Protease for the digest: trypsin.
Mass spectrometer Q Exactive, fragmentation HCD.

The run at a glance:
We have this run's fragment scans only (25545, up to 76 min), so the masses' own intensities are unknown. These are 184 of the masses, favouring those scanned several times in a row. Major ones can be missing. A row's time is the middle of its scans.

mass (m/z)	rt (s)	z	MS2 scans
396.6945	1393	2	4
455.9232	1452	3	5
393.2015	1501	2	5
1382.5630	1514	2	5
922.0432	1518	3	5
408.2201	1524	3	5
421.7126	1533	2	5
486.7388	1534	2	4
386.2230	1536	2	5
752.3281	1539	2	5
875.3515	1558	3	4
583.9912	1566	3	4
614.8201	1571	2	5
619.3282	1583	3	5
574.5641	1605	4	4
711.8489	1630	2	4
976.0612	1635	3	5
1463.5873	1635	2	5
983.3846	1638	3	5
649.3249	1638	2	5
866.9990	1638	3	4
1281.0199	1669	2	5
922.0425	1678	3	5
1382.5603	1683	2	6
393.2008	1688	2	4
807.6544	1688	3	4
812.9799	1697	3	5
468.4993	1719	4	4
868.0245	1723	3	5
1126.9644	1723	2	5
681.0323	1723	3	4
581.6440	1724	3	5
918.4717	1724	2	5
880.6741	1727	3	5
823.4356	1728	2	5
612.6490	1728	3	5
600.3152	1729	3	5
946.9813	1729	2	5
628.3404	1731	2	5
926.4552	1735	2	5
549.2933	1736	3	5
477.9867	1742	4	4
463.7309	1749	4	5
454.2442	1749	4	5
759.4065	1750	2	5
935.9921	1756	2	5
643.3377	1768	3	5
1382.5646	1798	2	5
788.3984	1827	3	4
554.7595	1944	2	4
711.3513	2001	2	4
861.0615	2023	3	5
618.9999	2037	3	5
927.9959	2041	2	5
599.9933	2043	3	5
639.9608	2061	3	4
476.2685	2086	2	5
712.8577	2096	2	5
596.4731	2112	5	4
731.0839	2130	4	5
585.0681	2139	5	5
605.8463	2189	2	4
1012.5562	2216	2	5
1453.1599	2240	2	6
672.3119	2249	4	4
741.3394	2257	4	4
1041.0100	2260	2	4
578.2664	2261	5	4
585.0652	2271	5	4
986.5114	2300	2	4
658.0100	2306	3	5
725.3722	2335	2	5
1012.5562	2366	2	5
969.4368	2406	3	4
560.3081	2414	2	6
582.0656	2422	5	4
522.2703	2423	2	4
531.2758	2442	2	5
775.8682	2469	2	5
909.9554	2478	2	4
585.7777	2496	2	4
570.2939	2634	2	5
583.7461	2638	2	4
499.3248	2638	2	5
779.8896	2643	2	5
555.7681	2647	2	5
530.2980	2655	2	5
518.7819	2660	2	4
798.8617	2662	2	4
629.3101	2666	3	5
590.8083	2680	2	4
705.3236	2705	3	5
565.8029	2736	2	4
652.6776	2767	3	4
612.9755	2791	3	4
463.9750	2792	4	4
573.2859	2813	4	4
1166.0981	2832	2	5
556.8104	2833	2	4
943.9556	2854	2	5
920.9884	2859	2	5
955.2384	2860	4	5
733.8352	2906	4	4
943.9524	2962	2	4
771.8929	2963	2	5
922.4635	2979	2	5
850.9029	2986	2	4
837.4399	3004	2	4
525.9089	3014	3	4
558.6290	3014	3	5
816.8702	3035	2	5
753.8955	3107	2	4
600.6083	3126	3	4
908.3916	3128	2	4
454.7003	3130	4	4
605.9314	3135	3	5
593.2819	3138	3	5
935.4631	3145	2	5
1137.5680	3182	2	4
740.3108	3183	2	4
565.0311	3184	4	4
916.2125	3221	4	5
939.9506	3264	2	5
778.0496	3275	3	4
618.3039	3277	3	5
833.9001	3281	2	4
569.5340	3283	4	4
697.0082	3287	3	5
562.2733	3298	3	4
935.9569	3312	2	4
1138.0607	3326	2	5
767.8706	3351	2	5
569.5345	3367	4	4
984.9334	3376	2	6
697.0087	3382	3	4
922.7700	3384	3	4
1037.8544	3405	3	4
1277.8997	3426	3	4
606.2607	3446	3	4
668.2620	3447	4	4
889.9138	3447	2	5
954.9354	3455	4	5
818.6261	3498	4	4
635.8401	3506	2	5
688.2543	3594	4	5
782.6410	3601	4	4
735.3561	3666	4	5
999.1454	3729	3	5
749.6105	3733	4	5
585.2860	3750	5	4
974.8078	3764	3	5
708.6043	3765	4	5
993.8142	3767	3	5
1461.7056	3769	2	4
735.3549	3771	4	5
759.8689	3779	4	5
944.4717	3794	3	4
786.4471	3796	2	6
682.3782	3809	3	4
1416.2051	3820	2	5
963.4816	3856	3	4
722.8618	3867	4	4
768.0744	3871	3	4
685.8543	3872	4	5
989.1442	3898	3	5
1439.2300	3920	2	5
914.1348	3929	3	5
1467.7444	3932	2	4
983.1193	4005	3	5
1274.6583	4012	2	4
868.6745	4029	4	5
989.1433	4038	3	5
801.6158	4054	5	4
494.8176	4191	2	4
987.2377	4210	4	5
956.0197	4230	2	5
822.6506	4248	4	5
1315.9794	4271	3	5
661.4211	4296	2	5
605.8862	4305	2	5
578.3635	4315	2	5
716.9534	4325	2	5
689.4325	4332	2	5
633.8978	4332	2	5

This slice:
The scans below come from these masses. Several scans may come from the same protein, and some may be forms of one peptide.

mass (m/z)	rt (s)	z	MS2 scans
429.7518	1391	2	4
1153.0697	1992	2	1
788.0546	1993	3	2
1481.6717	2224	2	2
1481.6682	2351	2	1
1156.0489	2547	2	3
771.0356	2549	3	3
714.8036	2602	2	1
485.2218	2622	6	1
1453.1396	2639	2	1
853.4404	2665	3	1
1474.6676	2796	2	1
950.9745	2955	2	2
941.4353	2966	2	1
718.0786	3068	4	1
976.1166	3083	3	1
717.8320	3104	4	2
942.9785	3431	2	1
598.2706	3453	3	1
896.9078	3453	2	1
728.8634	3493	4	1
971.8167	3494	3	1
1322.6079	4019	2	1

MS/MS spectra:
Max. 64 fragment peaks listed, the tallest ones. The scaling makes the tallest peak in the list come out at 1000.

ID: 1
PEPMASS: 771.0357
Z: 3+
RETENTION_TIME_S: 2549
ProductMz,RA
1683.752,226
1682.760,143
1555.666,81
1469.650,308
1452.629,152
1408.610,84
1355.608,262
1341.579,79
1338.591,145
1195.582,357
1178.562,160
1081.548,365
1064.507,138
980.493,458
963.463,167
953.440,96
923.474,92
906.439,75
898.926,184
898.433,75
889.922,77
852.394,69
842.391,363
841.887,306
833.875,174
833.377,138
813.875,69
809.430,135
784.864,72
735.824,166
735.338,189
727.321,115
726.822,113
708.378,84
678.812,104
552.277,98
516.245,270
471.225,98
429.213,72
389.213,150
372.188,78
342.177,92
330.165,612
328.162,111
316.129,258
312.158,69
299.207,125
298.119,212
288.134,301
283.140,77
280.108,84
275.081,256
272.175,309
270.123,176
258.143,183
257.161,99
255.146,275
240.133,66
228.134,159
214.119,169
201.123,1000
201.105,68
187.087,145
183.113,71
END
Interpretation: SLEWIGGIFPNNGD[Carbamidomethyl]TTYNQK
Match confidence: 35%
Alternative assignments: something unlisted (prob. 65%)
Fragment matches: 389.213 = y3 | 552.277 = y4 | 784.864 = y13++ | 1682.760 = y15 | 841.887 = y15++ | 898.433 = y16++ | 201.123 = b2 | 330.165 = b3 | 516.245 = b4 | 257.161 = y2-H2O | 258.143 = y2-NH3 | 372.188 = y3-NH3 | 833.377 = y15-NH3++ | 889.922 = y16-NH3++ | 183.113 = b2-H2O | 312.158 = b3-H2O | 228.134 = internal IGG | 429.213 = internal LEW | 833.875 = y15-NH3++ iso1 | 842.391 = y15++ iso1 | 1683.752 = y15 iso1

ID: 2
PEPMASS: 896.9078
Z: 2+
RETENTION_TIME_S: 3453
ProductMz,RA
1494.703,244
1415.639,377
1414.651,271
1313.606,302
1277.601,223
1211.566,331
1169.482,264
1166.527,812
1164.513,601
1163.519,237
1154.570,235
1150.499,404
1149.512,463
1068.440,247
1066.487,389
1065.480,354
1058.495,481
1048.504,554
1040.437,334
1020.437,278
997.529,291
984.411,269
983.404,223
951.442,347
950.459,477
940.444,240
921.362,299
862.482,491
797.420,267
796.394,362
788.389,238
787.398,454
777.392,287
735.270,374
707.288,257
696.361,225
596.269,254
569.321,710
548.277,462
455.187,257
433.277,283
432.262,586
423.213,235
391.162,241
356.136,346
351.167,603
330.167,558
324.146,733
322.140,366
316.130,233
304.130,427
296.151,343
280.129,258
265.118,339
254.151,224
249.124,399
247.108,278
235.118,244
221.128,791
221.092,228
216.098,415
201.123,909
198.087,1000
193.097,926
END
Interpretation: ASGYTFTDYSMHWVK
Match confidence: 99%
Fragment matches: 432.262 = y3 | 569.321 = y4 | 787.398 = y6 | 950.459 = y7 | 1065.480 = y8 | 1166.527 = y9 | 1313.606 = y10 | 1414.651 = y11 | 216.098 = b3 | 1149.512 = y9-NH3 | 198.087 = b3-H2O | 304.130 = internal GYT-H2O | 322.140 = internal GYT | 423.213 = internal HWV | 455.187 = internal MHW | 1066.487 = y8 iso1

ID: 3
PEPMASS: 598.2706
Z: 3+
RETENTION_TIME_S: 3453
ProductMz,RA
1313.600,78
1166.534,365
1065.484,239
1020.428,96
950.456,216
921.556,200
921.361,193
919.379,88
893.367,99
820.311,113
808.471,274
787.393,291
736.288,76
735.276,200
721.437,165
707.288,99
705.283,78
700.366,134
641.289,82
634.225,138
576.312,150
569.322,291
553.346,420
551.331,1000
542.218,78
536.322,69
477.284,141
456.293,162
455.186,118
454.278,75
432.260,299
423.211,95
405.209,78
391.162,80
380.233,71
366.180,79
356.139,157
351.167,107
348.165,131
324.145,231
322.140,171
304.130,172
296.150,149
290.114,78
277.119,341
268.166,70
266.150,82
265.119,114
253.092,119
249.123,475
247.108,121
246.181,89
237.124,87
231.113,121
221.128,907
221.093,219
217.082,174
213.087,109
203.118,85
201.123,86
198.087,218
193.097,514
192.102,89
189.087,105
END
The same neutral mass as scan 2, at another charge and at about the same time. Shared peaks include that scan's y3, y4, y6, y7, y8, y9 and y10.
Interpretation: ASGYTFTDYSMHWVK
Match confidence: 99%
Fragment matches: 246.181 = y2 | 432.260 = y3 | 569.322 = y4 | 700.366 = y5 | 787.393 = y6 | 950.456 = y7 | 1065.484 = y8 | 1166.534 = y9 | 1313.600 = y10 | 198.087 = b3-H2O

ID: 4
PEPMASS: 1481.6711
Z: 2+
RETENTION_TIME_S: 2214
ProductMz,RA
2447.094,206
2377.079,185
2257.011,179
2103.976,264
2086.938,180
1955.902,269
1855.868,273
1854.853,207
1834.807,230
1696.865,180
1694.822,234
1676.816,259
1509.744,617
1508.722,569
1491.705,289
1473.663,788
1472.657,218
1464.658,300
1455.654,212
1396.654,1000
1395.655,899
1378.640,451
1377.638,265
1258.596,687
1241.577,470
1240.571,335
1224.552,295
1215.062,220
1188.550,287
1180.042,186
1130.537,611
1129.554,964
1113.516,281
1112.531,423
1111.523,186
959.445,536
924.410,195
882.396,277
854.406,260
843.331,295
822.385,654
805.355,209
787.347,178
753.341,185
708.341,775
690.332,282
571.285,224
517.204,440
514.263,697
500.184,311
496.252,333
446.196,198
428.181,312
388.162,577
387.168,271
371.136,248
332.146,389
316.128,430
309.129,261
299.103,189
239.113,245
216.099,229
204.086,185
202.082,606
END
Interpretation: SNWEAGNTFTC[Carbamidomethyl]SVLHEGLHNH[Carbamidomethyl]HTEK
Match confidence: 65%
Alternative assignments: SNWEAGNTFTC[Carbamidomethyl]SVLHEGLHNHH[Carbamidomethyl]TEK (prob. 5%); something unlisted (prob. 30%)
Fragment matches (top candidate): 514.263 = y4 | 708.341 = y5 | 822.385 = y6 | 959.445 = y7 | 1129.554 = y9 | 1258.596 = y10 | 1395.655 = y11 | 1508.722 = y12 | 1694.822 = y14 | 1854.853 = y15 | 1955.902 = y16 | 202.082 = b2 | 388.162 = b3 | 517.204 = b4 | 496.252 = y4-H2O | 690.332 = y5-H2O | 805.355 = y6-NH3 | 1111.523 = y9-H2O | 1112.531 = y9-NH3 | 1240.571 = y10-H2O | 1241.577 = y10-NH3 | 1377.638 = y11-H2O | 1378.640 = y11-NH3 | 1491.705 = y12-NH3 | 1676.816 = y14-H2O | 1215.062 = y21-NH3++ | 371.136 = b3-NH3 | 500.184 = b4-NH3 | 843.331 = b8-NH3 | 1472.657 = precursor-H2O++ | 216.099 = internal NT | 239.113 = internal HT | 309.129 = internal NH[Carbamidomethyl] | 316.128 = internal WE | 332.146 = internal H[Carbamidomethyl]H | 387.168 = internal WEA | 1396.654 = y11 iso1 | 1855.868 = y15 iso1

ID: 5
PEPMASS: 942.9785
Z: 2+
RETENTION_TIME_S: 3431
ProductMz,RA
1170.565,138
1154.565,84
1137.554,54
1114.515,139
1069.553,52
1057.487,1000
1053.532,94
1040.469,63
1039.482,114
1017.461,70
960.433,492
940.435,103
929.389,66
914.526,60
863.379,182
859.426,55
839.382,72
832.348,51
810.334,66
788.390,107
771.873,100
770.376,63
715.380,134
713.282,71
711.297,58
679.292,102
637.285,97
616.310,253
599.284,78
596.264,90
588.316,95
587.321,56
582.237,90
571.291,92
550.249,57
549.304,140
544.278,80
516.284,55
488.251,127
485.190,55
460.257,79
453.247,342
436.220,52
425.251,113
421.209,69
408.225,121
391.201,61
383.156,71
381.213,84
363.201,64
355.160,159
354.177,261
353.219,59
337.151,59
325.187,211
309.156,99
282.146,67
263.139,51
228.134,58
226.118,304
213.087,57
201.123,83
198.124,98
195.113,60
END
Interpretation: [Carbamidomethyl]-APQVYVLPPPEEEMTK
Match confidence: 70%
Alternative assignments: something unlisted (prob. 30%)
Fragment matches: 637.285 = y5 | 863.379 = y7 | 960.433 = y8 | 1057.487 = y9 | 1170.565 = y10 | 226.118 = b2 | 354.177 = b3 | 453.247 = b4 | 616.310 = b5 | 715.380 = b6 | 1039.482 = y9-H2O | 1040.469 = y9-NH3 | 337.151 = b3-NH3 | 436.220 = b4-NH3 | 599.284 = b5-NH3 | 198.124 = a2 | 425.251 = a4 | 588.316 = a5 | 195.113 = internal PP | 228.134 = internal QV | 263.139 = internal VY | 325.187 = internal PQV | 421.209 = internal PPPE | 485.190 = internal PEEE | 488.251 = internal PQVY | 550.249 = internal PPPEE | 582.237 = internal PPEEE | 587.321 = internal PQVYV | 679.292 = internal PPPEEE | 713.282 = internal PPEEEM

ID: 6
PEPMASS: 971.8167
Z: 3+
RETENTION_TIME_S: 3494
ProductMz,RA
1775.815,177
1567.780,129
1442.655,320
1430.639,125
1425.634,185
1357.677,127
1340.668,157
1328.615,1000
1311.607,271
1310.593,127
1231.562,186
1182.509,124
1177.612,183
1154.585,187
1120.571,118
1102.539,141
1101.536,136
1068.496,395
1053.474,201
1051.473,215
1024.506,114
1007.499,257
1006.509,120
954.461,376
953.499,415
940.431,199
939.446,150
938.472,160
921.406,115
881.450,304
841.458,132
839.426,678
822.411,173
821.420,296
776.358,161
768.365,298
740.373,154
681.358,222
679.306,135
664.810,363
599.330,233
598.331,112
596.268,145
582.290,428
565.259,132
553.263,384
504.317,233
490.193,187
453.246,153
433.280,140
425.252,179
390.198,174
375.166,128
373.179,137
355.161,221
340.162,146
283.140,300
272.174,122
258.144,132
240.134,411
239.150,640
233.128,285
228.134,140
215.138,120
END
Interpretation: QKPGQGLEWIGYINPYNDGTKYNEK isolated at M+1
Match confidence: 99%
Fragment matches: 390.198 = y3 | 553.263 = y4 | 681.358 = y5 | 839.426 = y7 | 954.461 = y8 | 1068.496 = y9 | 1231.562 = y10 | 1328.615 = y11 | 664.810 = y11++ | 1442.655 = y12 | 1775.815 = y15 | 1357.677 = b12 | 258.144 = y2-H2O | 1051.473 = y9-NH3 | 1310.593 = y11-H2O | 1425.634 = y12-NH3 | 239.150 = b2-H2O | 240.134 = b2-NH3 | 821.420 = b8-NH3 | 1006.509 = b9-H2O | 1007.499 = b9-NH3 | 1120.571 = b10-NH3 | 1177.612 = b11-NH3 | 1340.668 = b12-NH3 | 1567.780 = b14-NH3 | 228.134 = internal IN | 283.140 = internal PGQ | 340.162 = internal PGQG | 375.166 = internal NPY | 453.246 = internal PGQGL | 490.193 = internal PYND | 582.290 = internal PGQGLE | 1311.607 = y11-H2O iso1

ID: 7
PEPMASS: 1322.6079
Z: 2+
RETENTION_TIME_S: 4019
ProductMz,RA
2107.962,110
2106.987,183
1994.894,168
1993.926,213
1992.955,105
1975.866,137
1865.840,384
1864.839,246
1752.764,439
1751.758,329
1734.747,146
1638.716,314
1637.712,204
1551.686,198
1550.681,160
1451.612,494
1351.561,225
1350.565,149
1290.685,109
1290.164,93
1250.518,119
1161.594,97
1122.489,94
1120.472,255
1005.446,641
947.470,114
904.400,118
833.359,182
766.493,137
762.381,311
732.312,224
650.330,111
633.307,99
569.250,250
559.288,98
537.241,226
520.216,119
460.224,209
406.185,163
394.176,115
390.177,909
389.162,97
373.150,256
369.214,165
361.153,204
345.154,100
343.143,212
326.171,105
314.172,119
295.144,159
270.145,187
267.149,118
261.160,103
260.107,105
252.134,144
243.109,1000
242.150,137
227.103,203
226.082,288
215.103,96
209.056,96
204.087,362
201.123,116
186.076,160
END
Interpretation: DQFFLQLNSVTTEDTATYYC[Carbamidomethyl]AR isolated at M+1
Match confidence: 70%
Alternative assignments: NQFFLEMNSLTAKDTATYYC[Carbamidomethyl]AR (prob. 20%)
Fragment matches (top candidate): 406.185 = y3 | 569.250 = y4 | 732.312 = y5 | 833.359 = y6 | 904.400 = y7 | 1005.446 = y8 | 1120.472 = y9 | 1350.565 = y11 | 1451.612 = y12 | 1550.681 = y13 | 1637.712 = y14 | 1751.758 = y15 | 1864.839 = y16 | 389.162 = y3-NH3 | 1975.866 = y17-NH3 | 226.082 = b2-H2O | 373.150 = b3-H2O | 520.216 = b4-H2O | 633.307 = b5-H2O | 1351.561 = y11 iso1 | 1551.686 = y13 iso1 | 1638.716 = y14 iso1 | 1752.764 = y15 iso1 | 1865.840 = y16 iso1

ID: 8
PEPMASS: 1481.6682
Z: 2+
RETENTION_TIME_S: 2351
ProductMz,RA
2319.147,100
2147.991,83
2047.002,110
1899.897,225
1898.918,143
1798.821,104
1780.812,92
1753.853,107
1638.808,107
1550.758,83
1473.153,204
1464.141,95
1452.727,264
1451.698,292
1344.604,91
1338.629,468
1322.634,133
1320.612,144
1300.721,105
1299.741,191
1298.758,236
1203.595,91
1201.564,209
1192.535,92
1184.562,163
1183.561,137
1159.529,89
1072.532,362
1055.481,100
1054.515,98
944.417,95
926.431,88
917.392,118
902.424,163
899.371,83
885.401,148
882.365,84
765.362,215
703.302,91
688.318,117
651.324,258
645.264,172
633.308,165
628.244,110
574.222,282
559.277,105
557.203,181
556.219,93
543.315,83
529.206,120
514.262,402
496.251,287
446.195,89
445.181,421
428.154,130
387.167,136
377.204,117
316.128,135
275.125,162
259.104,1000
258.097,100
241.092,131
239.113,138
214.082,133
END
Interpretation: [Carbamidomethyl]-SNWEAGNTFTC[Carbamidomethyl]SVLHEGLHNHHTEK
Match confidence: 75%
Alternative assignments: something unlisted (prob. 25%)
Fragment matches: 377.204 = y3 | 514.262 = y4 | 651.324 = y5 | 765.362 = y6 | 902.424 = y7 | 1072.532 = y9 | 1201.564 = y10 | 1338.629 = y11 | 1451.698 = y12 | 1550.758 = y13 | 1898.918 = y16 | 1159.529 = y20++ | 259.104 = b2 | 445.181 = b3 | 574.222 = b4 | 645.264 = b5 | 917.392 = b8 | 496.251 = y4-H2O | 633.308 = y5-H2O | 885.401 = y7-NH3 | 1054.515 = y9-H2O | 1055.481 = y9-NH3 | 1183.561 = y10-H2O | 1184.562 = y10-NH3 | 1320.612 = y11-H2O | 1780.812 = y15-NH3 | 241.092 = b2-H2O | 428.154 = b3-NH3 | 556.219 = b4-H2O | 557.203 = b4-NH3 | 628.244 = b5-NH3 | 899.371 = b8-H2O | 1473.153 = precursor-NH3++ | 239.113 = internal HT | 275.125 = internal HH | 316.128 = internal WE | 387.167 = internal WEA

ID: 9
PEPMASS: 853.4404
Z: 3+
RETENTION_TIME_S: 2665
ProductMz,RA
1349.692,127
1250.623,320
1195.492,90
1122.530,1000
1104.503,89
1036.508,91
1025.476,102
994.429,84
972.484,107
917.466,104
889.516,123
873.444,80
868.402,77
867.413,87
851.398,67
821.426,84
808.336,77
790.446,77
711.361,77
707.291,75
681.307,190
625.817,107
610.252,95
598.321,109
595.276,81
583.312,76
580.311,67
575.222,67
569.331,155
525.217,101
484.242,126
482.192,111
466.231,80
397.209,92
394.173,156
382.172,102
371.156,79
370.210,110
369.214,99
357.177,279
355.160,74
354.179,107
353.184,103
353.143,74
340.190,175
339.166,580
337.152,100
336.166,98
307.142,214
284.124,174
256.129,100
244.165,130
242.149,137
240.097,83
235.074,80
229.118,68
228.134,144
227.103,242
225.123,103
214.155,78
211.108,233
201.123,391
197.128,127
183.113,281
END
Interpretation: EVQLQQSGPELVKPGASVK[Carboxymethyl]MSC[Carbamidomethyl]K
Match confidence: 70%
Alternative assignments: something unlisted (prob. 30%)
Fragment matches: 307.142 = y2 | 394.173 = y3 | 525.217 = y4 | 1025.476 = y9 | 1122.530 = y10 | 1250.623 = y11 | 625.817 = y11++ | 1349.692 = y12 | 873.444 = y16++ | 229.118 = b2 | 357.177 = b3 | 598.321 = b5 | 972.484 = y18-NH3++ | 1036.508 = y19-NH3++ | 211.108 = b2-H2O | 339.166 = b3-H2O | 580.311 = b5-H2O | 201.123 = a2 | 214.155 = internal QL-CO | 227.103 = internal PE | 228.134 = internal VQ | 242.149 = internal QL | 284.124 = internal GPE | 370.210 = internal QLQ | 371.156 = internal SGPE | 397.209 = internal GPEL

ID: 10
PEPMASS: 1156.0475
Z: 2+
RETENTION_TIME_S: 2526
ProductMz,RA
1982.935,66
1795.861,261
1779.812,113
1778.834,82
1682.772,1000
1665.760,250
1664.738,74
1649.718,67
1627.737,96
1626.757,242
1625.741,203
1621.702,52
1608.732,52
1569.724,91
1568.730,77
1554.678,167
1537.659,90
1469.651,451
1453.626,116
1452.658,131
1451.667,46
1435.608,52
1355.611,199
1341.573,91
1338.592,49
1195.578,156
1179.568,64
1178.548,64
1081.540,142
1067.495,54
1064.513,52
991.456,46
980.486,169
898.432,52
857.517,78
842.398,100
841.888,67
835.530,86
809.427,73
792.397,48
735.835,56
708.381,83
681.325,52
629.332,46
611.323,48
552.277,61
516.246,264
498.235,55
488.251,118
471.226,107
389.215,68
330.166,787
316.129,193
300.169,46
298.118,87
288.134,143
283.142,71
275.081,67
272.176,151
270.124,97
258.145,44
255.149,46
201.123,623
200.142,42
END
Interpretation: SLEWIGGIFPNNGD[Carbamidomethyl]TTYNQK
Match confidence: 35%
Alternative assignments: something unlisted (prob. 65%)
Fragment matches: 389.215 = y3 | 552.277 = y4 | 1568.730 = y13 | 1625.741 = y14 | 1682.772 = y15 | 841.888 = y15++ | 1795.861 = y16 | 898.432 = y16++ | 201.123 = b2 | 330.166 = b3 | 516.246 = b4 | 629.332 = b5 | 258.145 = y2-NH3 | 1608.732 = y14-NH3 | 1665.760 = y15-NH3 | 1778.834 = y16-NH3 | 498.235 = b4-H2O | 611.323 = b5-H2O | 488.251 = a4 | 272.176 = internal WI-CO | 288.134 = internal EW-CO | 298.118 = internal EW-H2O | 300.169 = internal WI | 316.129 = internal EW | 1569.724 = y13 iso1 | 1626.757 = y14 iso1

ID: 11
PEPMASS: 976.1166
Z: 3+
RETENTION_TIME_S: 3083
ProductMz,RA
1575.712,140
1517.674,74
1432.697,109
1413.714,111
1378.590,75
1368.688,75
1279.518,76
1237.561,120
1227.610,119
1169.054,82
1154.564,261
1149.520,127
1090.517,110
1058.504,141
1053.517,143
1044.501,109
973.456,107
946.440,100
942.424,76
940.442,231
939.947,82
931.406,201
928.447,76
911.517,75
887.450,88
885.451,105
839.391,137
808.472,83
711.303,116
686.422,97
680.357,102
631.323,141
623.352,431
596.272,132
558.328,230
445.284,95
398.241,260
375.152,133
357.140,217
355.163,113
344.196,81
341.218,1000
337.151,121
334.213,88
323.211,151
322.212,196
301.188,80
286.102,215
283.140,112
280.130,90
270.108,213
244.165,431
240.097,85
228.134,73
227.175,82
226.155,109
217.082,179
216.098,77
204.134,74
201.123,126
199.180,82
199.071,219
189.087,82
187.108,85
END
Interpretation: ASESVDSYGNSFMHWYQQK[Carboxymethyl]PGQPPK
Match confidence: 35%
Alternative assignments: something unlisted (prob. 65%)
Fragment matches: 244.165 = y2 | 341.218 = y3 | 623.352 = y6 | 1044.501 = y17++ | 375.152 = b4 | 226.155 = y2-H2O | 323.211 = y3-H2O | 270.108 = b3-H2O | 357.140 = b4-H2O | 283.140 = internal PGQ

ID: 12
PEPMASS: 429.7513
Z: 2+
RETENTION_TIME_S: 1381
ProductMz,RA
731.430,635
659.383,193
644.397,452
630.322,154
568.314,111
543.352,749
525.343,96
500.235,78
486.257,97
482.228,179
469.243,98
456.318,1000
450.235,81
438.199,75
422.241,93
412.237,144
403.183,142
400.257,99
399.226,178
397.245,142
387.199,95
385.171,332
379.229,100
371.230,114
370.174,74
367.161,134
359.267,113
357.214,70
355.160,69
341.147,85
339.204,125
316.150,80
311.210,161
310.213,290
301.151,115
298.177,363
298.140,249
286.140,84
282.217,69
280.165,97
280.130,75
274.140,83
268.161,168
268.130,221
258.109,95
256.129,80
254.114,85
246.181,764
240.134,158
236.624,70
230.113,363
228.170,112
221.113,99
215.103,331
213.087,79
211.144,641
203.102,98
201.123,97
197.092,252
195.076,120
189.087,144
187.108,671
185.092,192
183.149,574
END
Interpretation: [Delta:H(2)C(2)]-TSTSPIVK
Match confidence: 90%
Fragment matches: 246.181 = y2 | 359.267 = y3 | 456.318 = y4 | 543.352 = y5 | 644.397 = y6 | 731.430 = y7 | 215.103 = b2 | 316.150 = b3 | 403.183 = b4 | 500.235 = b5 | 228.170 = y2-H2O | 525.343 = y5-H2O | 357.214 = y7-H2O++ | 197.092 = b2-H2O | 298.140 = b3-H2O | 385.171 = b4-H2O | 482.228 = b5-H2O | 187.108 = a2 | 183.149 = internal PI-CO | 185.092 = internal SP | 189.087 = internal ST | 211.144 = internal PI | 268.130 = internal TSP-H2O | 280.165 = internal SPI-H2O | 286.140 = internal TSP | 298.177 = internal SPI | 310.213 = internal PIV | 397.245 = internal SPIV | 399.226 = internal TSPI

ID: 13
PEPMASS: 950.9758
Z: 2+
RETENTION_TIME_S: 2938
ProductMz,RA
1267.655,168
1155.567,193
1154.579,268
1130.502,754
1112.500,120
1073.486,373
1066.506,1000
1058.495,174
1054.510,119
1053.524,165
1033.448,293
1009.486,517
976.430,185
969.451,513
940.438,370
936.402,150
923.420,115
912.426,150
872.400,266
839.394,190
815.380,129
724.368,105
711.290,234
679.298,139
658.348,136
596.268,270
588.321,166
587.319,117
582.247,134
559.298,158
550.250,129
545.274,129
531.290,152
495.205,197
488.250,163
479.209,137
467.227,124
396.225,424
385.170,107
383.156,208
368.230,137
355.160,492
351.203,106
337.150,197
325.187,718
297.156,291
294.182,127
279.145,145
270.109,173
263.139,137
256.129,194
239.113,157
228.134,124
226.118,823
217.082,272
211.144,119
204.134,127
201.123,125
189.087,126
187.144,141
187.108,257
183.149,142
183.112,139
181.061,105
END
Interpretation: APQVYVLPPPEEEM[Oxidation]TK[Carbamidomethyl]
Match confidence: 40%
Alternative assignments: something unlisted (prob. 60%)
Fragment matches: 204.134 = y1 | 936.402 = y7 | 1033.448 = y8 | 1130.502 = y9 | 297.156 = b3 | 396.225 = b4 | 658.348 = b6 | 187.108 = y1-NH3 | 872.400 = y7-CH4SO | 969.451 = y8-CH4SO | 1066.506 = y9-CH4SO | 1112.500 = y9-H2O | 279.145 = b3-H2O | 368.230 = a4

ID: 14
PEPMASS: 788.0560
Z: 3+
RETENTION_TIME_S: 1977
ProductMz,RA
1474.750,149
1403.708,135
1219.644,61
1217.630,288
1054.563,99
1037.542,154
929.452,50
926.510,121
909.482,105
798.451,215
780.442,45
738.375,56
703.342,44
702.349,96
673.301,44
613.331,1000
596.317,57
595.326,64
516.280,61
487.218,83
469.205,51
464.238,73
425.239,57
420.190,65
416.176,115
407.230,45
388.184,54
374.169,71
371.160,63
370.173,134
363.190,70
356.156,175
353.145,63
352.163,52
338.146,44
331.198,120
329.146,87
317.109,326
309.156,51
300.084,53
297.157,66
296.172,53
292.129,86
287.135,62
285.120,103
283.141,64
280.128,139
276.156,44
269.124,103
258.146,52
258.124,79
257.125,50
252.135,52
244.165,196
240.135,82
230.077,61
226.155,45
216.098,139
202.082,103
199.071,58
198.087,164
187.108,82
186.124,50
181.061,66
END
Interpretation: ASQSVSNDVAWYQQK[Carbamidomethyl]PGQSPK
Match confidence: 90%
Fragment matches: 244.165 = y2 | 331.198 = y3 | 516.280 = y5 | 613.331 = y6 | 798.451 = y7 | 926.510 = y8 | 1054.563 = y9 | 1217.630 = y10 | 1403.708 = y11 | 702.349 = y11++ | 1474.750 = y12 | 287.135 = b3 | 374.169 = b4 | 226.155 = y2-H2O | 595.326 = y6-H2O | 780.442 = y7-H2O | 909.482 = y8-NH3 | 1037.542 = y9-NH3 | 269.124 = b3-H2O | 356.156 = b4-H2O | 187.108 = internal SV | 198.087 = internal SQ-H2O | 202.082 = internal SN | 216.098 = internal SQ | 230.077 = internal ND | 257.125 = internal QQ | 258.124 = internal AW | 283.141 = internal PGQ | 292.129 = internal YQ | 317.109 = internal SND | 329.146 = internal NDV | 370.173 = internal PGQS | 388.184 = internal SVSN | 416.176 = internal VSND | 420.190 = internal YQQ

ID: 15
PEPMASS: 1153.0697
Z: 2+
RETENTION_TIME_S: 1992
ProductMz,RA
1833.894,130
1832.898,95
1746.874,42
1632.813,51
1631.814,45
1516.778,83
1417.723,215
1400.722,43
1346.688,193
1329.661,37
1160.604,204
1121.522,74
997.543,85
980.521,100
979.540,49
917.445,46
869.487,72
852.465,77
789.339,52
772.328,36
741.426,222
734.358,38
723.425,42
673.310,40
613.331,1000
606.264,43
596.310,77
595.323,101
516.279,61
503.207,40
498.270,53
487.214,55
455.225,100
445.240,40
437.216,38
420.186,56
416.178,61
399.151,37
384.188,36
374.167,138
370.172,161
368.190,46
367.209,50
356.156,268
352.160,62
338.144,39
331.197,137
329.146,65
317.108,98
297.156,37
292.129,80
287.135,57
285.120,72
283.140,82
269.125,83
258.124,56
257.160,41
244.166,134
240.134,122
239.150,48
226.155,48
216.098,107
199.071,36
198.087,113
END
Against scan 14, the neutral mass is about 57.02 Da lighter. Recurring here: scan 14's b3, b4, y2, y3, y5 and y6. Moved by the same mass: scan 14's y7 to 741.426, y8 to 869.487, y9 to 997.543, y10 to 1160.604, y11 to 1346.688.
Interpretation: ASQSVSNDVAWYQQKPGQSPK
Match confidence: 99%
Fragment matches: 244.166 = y2 | 331.197 = y3 | 516.279 = y5 | 613.331 = y6 | 741.426 = y7 | 869.487 = y8 | 997.543 = y9 | 1160.604 = y10 | 1346.688 = y11 | 1417.723 = y12 | 1516.778 = y13 | 1631.814 = y14 | 1832.898 = y16 | 287.135 = b3 | 374.167 = b4 | 789.339 = b8 | 226.155 = y2-H2O | 498.270 = y5-H2O | 595.323 = y6-H2O | 596.310 = y6-NH3 | 852.465 = y8-NH3 | 979.540 = y9-H2O | 980.521 = y9-NH3 | 1329.661 = y11-NH3 | 269.125 = b3-H2O | 356.156 = b4-H2O | 455.225 = b5-H2O | 198.087 = internal SQ-H2O | 216.098 = internal SQ | 257.160 = internal QK | 258.124 = internal AW | 283.140 = internal PGQ | 292.129 = internal YQ | 317.108 = internal SND | 329.146 = internal NDV | 370.172 = internal PGQS | 416.178 = internal VSND | 420.186 = internal YQQ | 606.264 = internal WYQQ | 1632.813 = y14 iso1 | 1833.894 = y16 iso1

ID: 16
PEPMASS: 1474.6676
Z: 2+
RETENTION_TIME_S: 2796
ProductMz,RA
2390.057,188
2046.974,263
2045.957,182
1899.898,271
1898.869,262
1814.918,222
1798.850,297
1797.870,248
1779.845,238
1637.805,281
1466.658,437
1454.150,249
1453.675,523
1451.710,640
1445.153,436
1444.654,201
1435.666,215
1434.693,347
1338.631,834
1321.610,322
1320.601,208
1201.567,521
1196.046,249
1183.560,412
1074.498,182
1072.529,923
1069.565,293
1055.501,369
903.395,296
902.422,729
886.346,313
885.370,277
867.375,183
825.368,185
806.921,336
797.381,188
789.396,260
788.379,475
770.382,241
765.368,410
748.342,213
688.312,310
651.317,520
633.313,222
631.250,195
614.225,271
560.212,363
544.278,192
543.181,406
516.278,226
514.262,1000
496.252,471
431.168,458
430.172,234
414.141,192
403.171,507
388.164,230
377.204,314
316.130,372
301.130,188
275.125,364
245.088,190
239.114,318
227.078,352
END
Interpretation: [Carbamyl]-SNWEAGNTFTC[Carbamidomethyl]SVLHEGLHNHHTEK
Match confidence: 85%
Alternative assignments: something unlisted (prob. 15%)
Fragment matches: 377.204 = y3 | 514.262 = y4 | 651.317 = y5 | 765.368 = y6 | 902.422 = y7 | 1072.529 = y9 | 1201.567 = y10 | 1338.631 = y11 | 1451.710 = y12 | 1637.805 = y14 | 1797.870 = y15 | 1898.869 = y16 | 2045.957 = y17 | 245.088 = b2 | 431.168 = b3 | 560.212 = b4 | 631.250 = b5 | 496.252 = y4-H2O | 633.313 = y5-H2O | 748.342 = y6-NH3 | 1055.501 = y9-NH3 | 1183.560 = y10-H2O | 1320.601 = y11-H2O | 1321.610 = y11-NH3 | 1434.693 = y12-NH3 | 1779.845 = y15-H2O | 227.078 = b2-H2O | 414.141 = b3-NH3 | 543.181 = b4-NH3 | 614.225 = b5-NH3 | 886.346 = b8-NH3 | 403.171 = a3 | 239.114 = internal HT | 275.125 = internal HH | 301.130 = internal NW | 316.130 = internal WE | 430.172 = internal NWE | 2046.974 = y17 iso1

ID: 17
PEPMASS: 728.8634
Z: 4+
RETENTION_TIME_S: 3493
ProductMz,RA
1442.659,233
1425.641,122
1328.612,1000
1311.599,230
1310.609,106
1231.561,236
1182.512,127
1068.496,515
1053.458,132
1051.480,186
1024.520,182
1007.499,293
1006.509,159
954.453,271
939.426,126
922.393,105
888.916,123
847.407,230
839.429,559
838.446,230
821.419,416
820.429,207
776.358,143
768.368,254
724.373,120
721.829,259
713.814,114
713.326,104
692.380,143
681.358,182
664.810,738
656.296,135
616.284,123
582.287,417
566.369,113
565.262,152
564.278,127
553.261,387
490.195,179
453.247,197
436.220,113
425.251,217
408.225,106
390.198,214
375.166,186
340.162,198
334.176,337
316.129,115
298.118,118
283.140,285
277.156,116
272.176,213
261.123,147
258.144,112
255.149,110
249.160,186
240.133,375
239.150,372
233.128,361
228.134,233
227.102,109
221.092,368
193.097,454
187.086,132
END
Interpretation: QKPGQGLEWIGYINPYNDGTKYNEK
Match confidence: 90%
Fragment matches: 390.198 = y3 | 553.261 = y4 | 681.358 = y5 | 839.429 = y7 | 954.453 = y8 | 1068.496 = y9 | 1231.561 = y10 | 616.284 = y10++ | 1328.612 = y11 | 664.810 = y11++ | 1442.659 = y12 | 721.829 = y12++ | 838.446 = b8 | 1024.520 = b9 | 258.144 = y2-H2O | 1051.480 = y9-NH3 | 1310.609 = y11-H2O | 656.296 = y11-NH3++ | 1425.641 = y12-NH3 | 239.150 = b2-H2O | 240.133 = b2-NH3 | 692.380 = b7-NH3 | 820.429 = b8-H2O | 821.419 = b8-NH3 | 1006.509 = b9-H2O | 1007.499 = b9-NH3 | 193.097 = internal GY-CO | 221.092 = internal GY | 228.134 = internal IN | 233.128 = internal PY-CO | 249.160 = internal YI-CO | 261.123 = internal PY | 277.156 = internal YI | 283.140 = internal PGQ | 298.118 = internal EW-H2O | 316.129 = internal EW | 334.176 = internal IGY | 340.162 = internal PGQG | 375.166 = internal NPY | 453.247 = internal PGQGL | 490.195 = internal PYND | 582.287 = internal PGQGLE

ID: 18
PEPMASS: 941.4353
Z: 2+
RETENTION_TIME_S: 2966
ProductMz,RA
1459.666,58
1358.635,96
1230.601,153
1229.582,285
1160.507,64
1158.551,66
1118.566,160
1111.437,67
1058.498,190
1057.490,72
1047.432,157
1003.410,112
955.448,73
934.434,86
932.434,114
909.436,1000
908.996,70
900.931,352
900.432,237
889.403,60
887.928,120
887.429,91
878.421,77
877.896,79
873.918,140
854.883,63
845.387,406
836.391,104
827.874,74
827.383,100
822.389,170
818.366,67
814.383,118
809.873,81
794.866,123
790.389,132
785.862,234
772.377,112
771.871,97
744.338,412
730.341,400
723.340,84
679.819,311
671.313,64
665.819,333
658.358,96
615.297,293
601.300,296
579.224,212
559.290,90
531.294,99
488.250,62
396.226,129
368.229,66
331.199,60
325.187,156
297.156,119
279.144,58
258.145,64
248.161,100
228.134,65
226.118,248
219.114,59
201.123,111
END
Interpretation: APQVYVLPPPEEEM[Oxidation]TK with a calcium ion in place of two protons (+37.947 Da); the site is not settled
Match confidence: 40%
Alternative assignments: something unlisted (prob. 60%)
Fragment matches: 248.161 = y2 | 1111.437 = y9 | 297.156 = b3 | 396.226 = b4 | 559.290 = b5 | 658.358 = b6 | 1229.582 = b11 | 1358.635 = b12 | 331.199 = y3-CH4SO | 1047.432 = y9-CH4SO | 279.144 = b3-H2O | 368.229 = a4 | 531.294 = a5 | 909.436 = precursor-CH4SO++ | 932.434 = precursor-H2O++

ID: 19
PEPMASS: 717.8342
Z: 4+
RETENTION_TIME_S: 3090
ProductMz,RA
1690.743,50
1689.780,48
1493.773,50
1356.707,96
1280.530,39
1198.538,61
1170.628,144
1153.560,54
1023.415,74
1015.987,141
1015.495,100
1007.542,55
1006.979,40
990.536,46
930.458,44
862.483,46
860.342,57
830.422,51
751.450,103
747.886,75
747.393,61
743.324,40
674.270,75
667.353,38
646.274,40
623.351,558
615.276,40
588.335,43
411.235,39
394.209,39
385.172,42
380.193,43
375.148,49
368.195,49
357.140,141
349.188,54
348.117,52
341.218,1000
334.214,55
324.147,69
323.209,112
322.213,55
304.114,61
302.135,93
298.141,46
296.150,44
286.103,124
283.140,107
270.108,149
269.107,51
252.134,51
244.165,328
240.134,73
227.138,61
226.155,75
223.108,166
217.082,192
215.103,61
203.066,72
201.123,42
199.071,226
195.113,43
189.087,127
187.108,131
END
Interpretation: ASESVDSYGNSFMHWYQQKPGQPPK
Match confidence: 90%
Fragment matches: 244.165 = y2 | 341.218 = y3 | 623.351 = y6 | 751.450 = y7 | 1170.628 = y10 | 1356.707 = y11 | 1493.773 = y12 | 747.393 = y12++ | 1015.495 = y17++ | 375.148 = b4 | 226.155 = y2-H2O | 227.138 = y2-NH3 | 323.209 = y3-H2O | 862.483 = y8-NH3 | 990.536 = y9-NH3 | 1006.979 = y17-NH3++ | 270.108 = b3-H2O | 357.140 = b4-H2O | 187.108 = internal SV | 189.087 = internal SE-CO | 195.113 = internal PP | 199.071 = internal SE-H2O | 203.066 = internal DS | 215.103 = internal VD | 217.082 = internal SE | 269.107 = internal MH | 283.140 = internal PGQ | 286.103 = internal SES-H2O | 296.150 = internal HW-CO | 302.135 = internal SVD | 304.114 = internal SES | 324.147 = internal HW | 380.193 = internal PGQP | 411.235 = internal QKPG

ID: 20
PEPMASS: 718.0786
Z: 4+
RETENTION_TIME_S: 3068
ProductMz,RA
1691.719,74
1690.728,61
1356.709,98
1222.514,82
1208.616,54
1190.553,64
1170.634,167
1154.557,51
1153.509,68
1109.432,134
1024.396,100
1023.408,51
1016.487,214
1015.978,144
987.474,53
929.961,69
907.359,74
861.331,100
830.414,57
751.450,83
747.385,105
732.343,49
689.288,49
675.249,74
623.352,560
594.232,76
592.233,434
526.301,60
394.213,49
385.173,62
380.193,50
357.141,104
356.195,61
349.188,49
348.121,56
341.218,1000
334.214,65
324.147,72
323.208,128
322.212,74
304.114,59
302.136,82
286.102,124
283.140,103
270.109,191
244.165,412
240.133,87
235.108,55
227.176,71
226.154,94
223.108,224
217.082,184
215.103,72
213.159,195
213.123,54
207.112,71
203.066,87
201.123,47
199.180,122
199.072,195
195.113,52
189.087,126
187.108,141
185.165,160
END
Relative to scan 19, the neutral mass is about 0.98 Da heavier. Shared peaks include scan 19's y2, y3, y6, y7, y10, y11 and y12++. Shifted by that mass, divided by the ion's charge: scan 19's y17++ to 1015.978.
Interpretation: ASESVDSYGN[Deamidated]SFMHWYQQKPGQPPK
Match confidence: 90%
Fragment matches: 244.165 = y2 | 341.218 = y3 | 526.301 = y5 | 623.352 = y6 | 751.450 = y7 | 1170.634 = y10 | 1356.709 = y11 | 747.385 = y12++ | 929.961 = y15++ | 987.474 = y16++ | 1015.978 = y17++ | 226.154 = y2-H2O | 323.208 = y3-H2O | 270.109 = b3-H2O | 357.141 = b4-H2O | 283.140 = internal PGQ | 286.102 = internal SES-H2O | 302.136 = internal SVD | 304.114 = internal SES | 380.193 = internal PGQP | 1016.487 = y17++ iso1

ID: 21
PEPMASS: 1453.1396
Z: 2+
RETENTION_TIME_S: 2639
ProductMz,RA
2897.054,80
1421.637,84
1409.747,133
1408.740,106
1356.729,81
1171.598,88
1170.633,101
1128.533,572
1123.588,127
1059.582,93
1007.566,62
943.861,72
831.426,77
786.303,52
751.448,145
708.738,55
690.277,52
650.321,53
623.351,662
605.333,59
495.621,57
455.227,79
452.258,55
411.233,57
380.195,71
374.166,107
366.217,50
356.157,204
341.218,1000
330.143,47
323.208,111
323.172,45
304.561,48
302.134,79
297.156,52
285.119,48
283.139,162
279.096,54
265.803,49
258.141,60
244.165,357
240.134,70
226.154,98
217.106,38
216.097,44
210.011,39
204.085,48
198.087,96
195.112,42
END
Interpretation: ASQSVDYDGDSYM[Oxidation]NWYQQKPGQPPK
Match confidence: 90%
Fragment matches: 244.165 = y2 | 341.218 = y3 | 623.351 = y6 | 751.448 = y7 | 1007.566 = y9 | 1170.633 = y10 | 374.166 = b4 | 226.154 = y2-H2O | 323.208 = y3-H2O | 452.258 = y4-NH3 | 356.157 = b4-H2O | 455.227 = b5-H2O | 195.112 = internal PP | 198.087 = internal SQ-H2O | 216.097 = internal SQ | 279.096 = internal DY | 283.139 = internal PGQ | 302.134 = internal SVD | 323.172 = internal QPP | 380.195 = internal PGQP | 411.233 = internal QKPG

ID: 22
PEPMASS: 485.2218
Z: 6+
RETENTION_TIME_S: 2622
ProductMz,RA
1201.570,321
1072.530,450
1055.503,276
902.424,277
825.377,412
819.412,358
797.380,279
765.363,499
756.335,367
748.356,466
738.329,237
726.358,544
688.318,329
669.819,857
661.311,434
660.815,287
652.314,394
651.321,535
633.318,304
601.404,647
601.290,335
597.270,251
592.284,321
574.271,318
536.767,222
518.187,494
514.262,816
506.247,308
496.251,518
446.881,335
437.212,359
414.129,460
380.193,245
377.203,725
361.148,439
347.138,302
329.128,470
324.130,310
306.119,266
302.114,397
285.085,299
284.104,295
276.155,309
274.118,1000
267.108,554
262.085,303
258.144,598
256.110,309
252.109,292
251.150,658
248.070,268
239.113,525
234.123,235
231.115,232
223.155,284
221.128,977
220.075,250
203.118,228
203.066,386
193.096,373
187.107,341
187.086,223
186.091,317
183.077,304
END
Against scan 16, the neutral mass is about 42.03 Da lighter. The peaks in common include scan 16's y3, y4, y5, y6, y7, y9 and y10. Moved by the same mass: that scan's b4 to 518.187.
Interpretation: SN[Deamidated]WEAGNTFTC[Carbamidomethyl]SVLHEGLHNHHTEK
Match confidence: 90%
Fragment matches: 276.155 = y2 | 377.203 = y3 | 514.262 = y4 | 651.321 = y5 | 765.363 = y6 | 902.424 = y7 | 1072.530 = y9 | 536.767 = y9++ | 1201.570 = y10 | 601.290 = y10++ | 669.819 = y11++ | 446.881 = y11+++ | 726.358 = y12++ | 819.412 = y14++ | 203.066 = b2 | 518.187 = b4 | 258.144 = y2-H2O | 496.251 = y4-H2O | 1055.503 = y9-NH3 | 592.284 = y10-H2O++ | 660.815 = y11-H2O++ | 661.311 = y11-NH3++ | 361.148 = a3 | 187.107 = internal SV | 220.075 = internal C[Carbamidomethyl]S-CO | 223.155 = internal LH-CO | 239.113 = internal HT | 248.070 = internal C[Carbamidomethyl]S | 251.150 = internal LH | 252.109 = internal HN | 262.085 = internal TC[Carbamidomethyl] | 267.108 = internal HE | 274.118 = internal N[Deamidated]W-CO | 302.114 = internal N[Deamidated]W | 306.119 = internal HEG-H2O | 324.130 = internal HEG | 329.128 = internal C[Carbamidomethyl]SV-H2O | 347.138 = internal C[Carbamidomethyl]SV | 380.193 = internal LHE | 437.212 = internal LHEG

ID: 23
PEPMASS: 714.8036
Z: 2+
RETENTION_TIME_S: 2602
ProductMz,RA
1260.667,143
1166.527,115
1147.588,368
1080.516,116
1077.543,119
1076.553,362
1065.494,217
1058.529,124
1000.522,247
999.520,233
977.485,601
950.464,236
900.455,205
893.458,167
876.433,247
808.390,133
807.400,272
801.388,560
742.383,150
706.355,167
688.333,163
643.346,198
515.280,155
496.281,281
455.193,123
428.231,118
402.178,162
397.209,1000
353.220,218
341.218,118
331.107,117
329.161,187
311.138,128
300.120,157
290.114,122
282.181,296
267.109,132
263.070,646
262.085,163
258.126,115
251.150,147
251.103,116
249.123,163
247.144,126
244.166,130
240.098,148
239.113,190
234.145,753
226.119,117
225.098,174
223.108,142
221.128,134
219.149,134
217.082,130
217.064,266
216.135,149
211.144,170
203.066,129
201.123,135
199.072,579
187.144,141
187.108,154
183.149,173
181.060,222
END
Interpretation: M[Oxidation]DTDGSYFVYSK
Match confidence: 99%
Fragment matches: 234.145 = y2 | 397.209 = y3 | 496.281 = y4 | 643.346 = y5 | 950.464 = y8 | 1065.494 = y9 | 1166.527 = y10 | 263.070 = b2 | 216.135 = y2-H2O | 199.072 = b2-CH4SO | 300.120 = b3-CH4SO | 455.193 = internal GSYF

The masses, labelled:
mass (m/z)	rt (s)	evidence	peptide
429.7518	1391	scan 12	[Delta:H(2)C(2)]-TSTSPIVK
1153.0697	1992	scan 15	ASQSVSNDVAWYQQKPGQSPK
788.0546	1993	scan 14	ASQSVSNDVAWYQQK[Carbamidomethyl]PGQSPK
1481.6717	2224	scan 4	SNWEAGNTFTC[Carbamidomethyl]SVLHEGLHNH[Carbamidomethyl]HTEK (uncertain)
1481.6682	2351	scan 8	[Carbamidomethyl]-SNWEAGNTFTC[Carbamidomethyl]SVLHEGLHNHHTEK (uncertain)
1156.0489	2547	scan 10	SLEWIGGIFPNNGD[Carbamidomethyl]TTYNQK (only a guess)
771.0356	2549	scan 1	SLEWIGGIFPNNGD[Carbamidomethyl]TTYNQK (only a guess)
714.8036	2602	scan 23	M[Oxidation]DTDGSYFVYSK
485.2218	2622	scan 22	SN[Deamidated]WEAGNTFTC[Carbamidomethyl]SVLHEGLHNHHTEK
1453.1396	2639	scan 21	ASQSVDYDGDSYM[Oxidation]NWYQQKPGQPPK
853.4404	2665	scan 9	EVQLQQSGPELVKPGASVK[Carboxymethyl]MSC[Carbamidomethyl]K (uncertain)
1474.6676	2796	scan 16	[Carbamyl]-SNWEAGNTFTC[Carbamidomethyl]SVLHEGLHNHHTEK
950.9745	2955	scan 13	APQVYVLPPPEEEM[Oxidation]TK[Carbamidomethyl] (only a guess)
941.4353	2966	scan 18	APQVYVLPPPEEEM[Oxidation]TK + a calcium ion in place of two protons (+37.947 Da) (site open) (only a guess)
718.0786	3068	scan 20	ASESVDSYGN[Deamidated]SFMHWYQQKPGQPPK
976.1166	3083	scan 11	ASESVDSYGNSFMHWYQQK[Carboxymethyl]PGQPPK (only a guess)
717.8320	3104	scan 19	ASESVDSYGNSFMHWYQQKPGQPPK
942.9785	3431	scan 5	[Carbamidomethyl]-APQVYVLPPPEEEMTK (uncertain)
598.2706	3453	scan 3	ASGYTFTDYSMHWVK
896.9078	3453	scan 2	ASGYTFTDYSMHWVK
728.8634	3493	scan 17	QKPGQGLEWIGYINPYNDGTKYNEK
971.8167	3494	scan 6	QKPGQGLEWIGYINPYNDGTKYNEK isolated at M+1
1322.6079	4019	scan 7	DQFFLQLNSVTTEDTATYYC[Carbamidomethyl]AR isolated at M+1 (uncertain)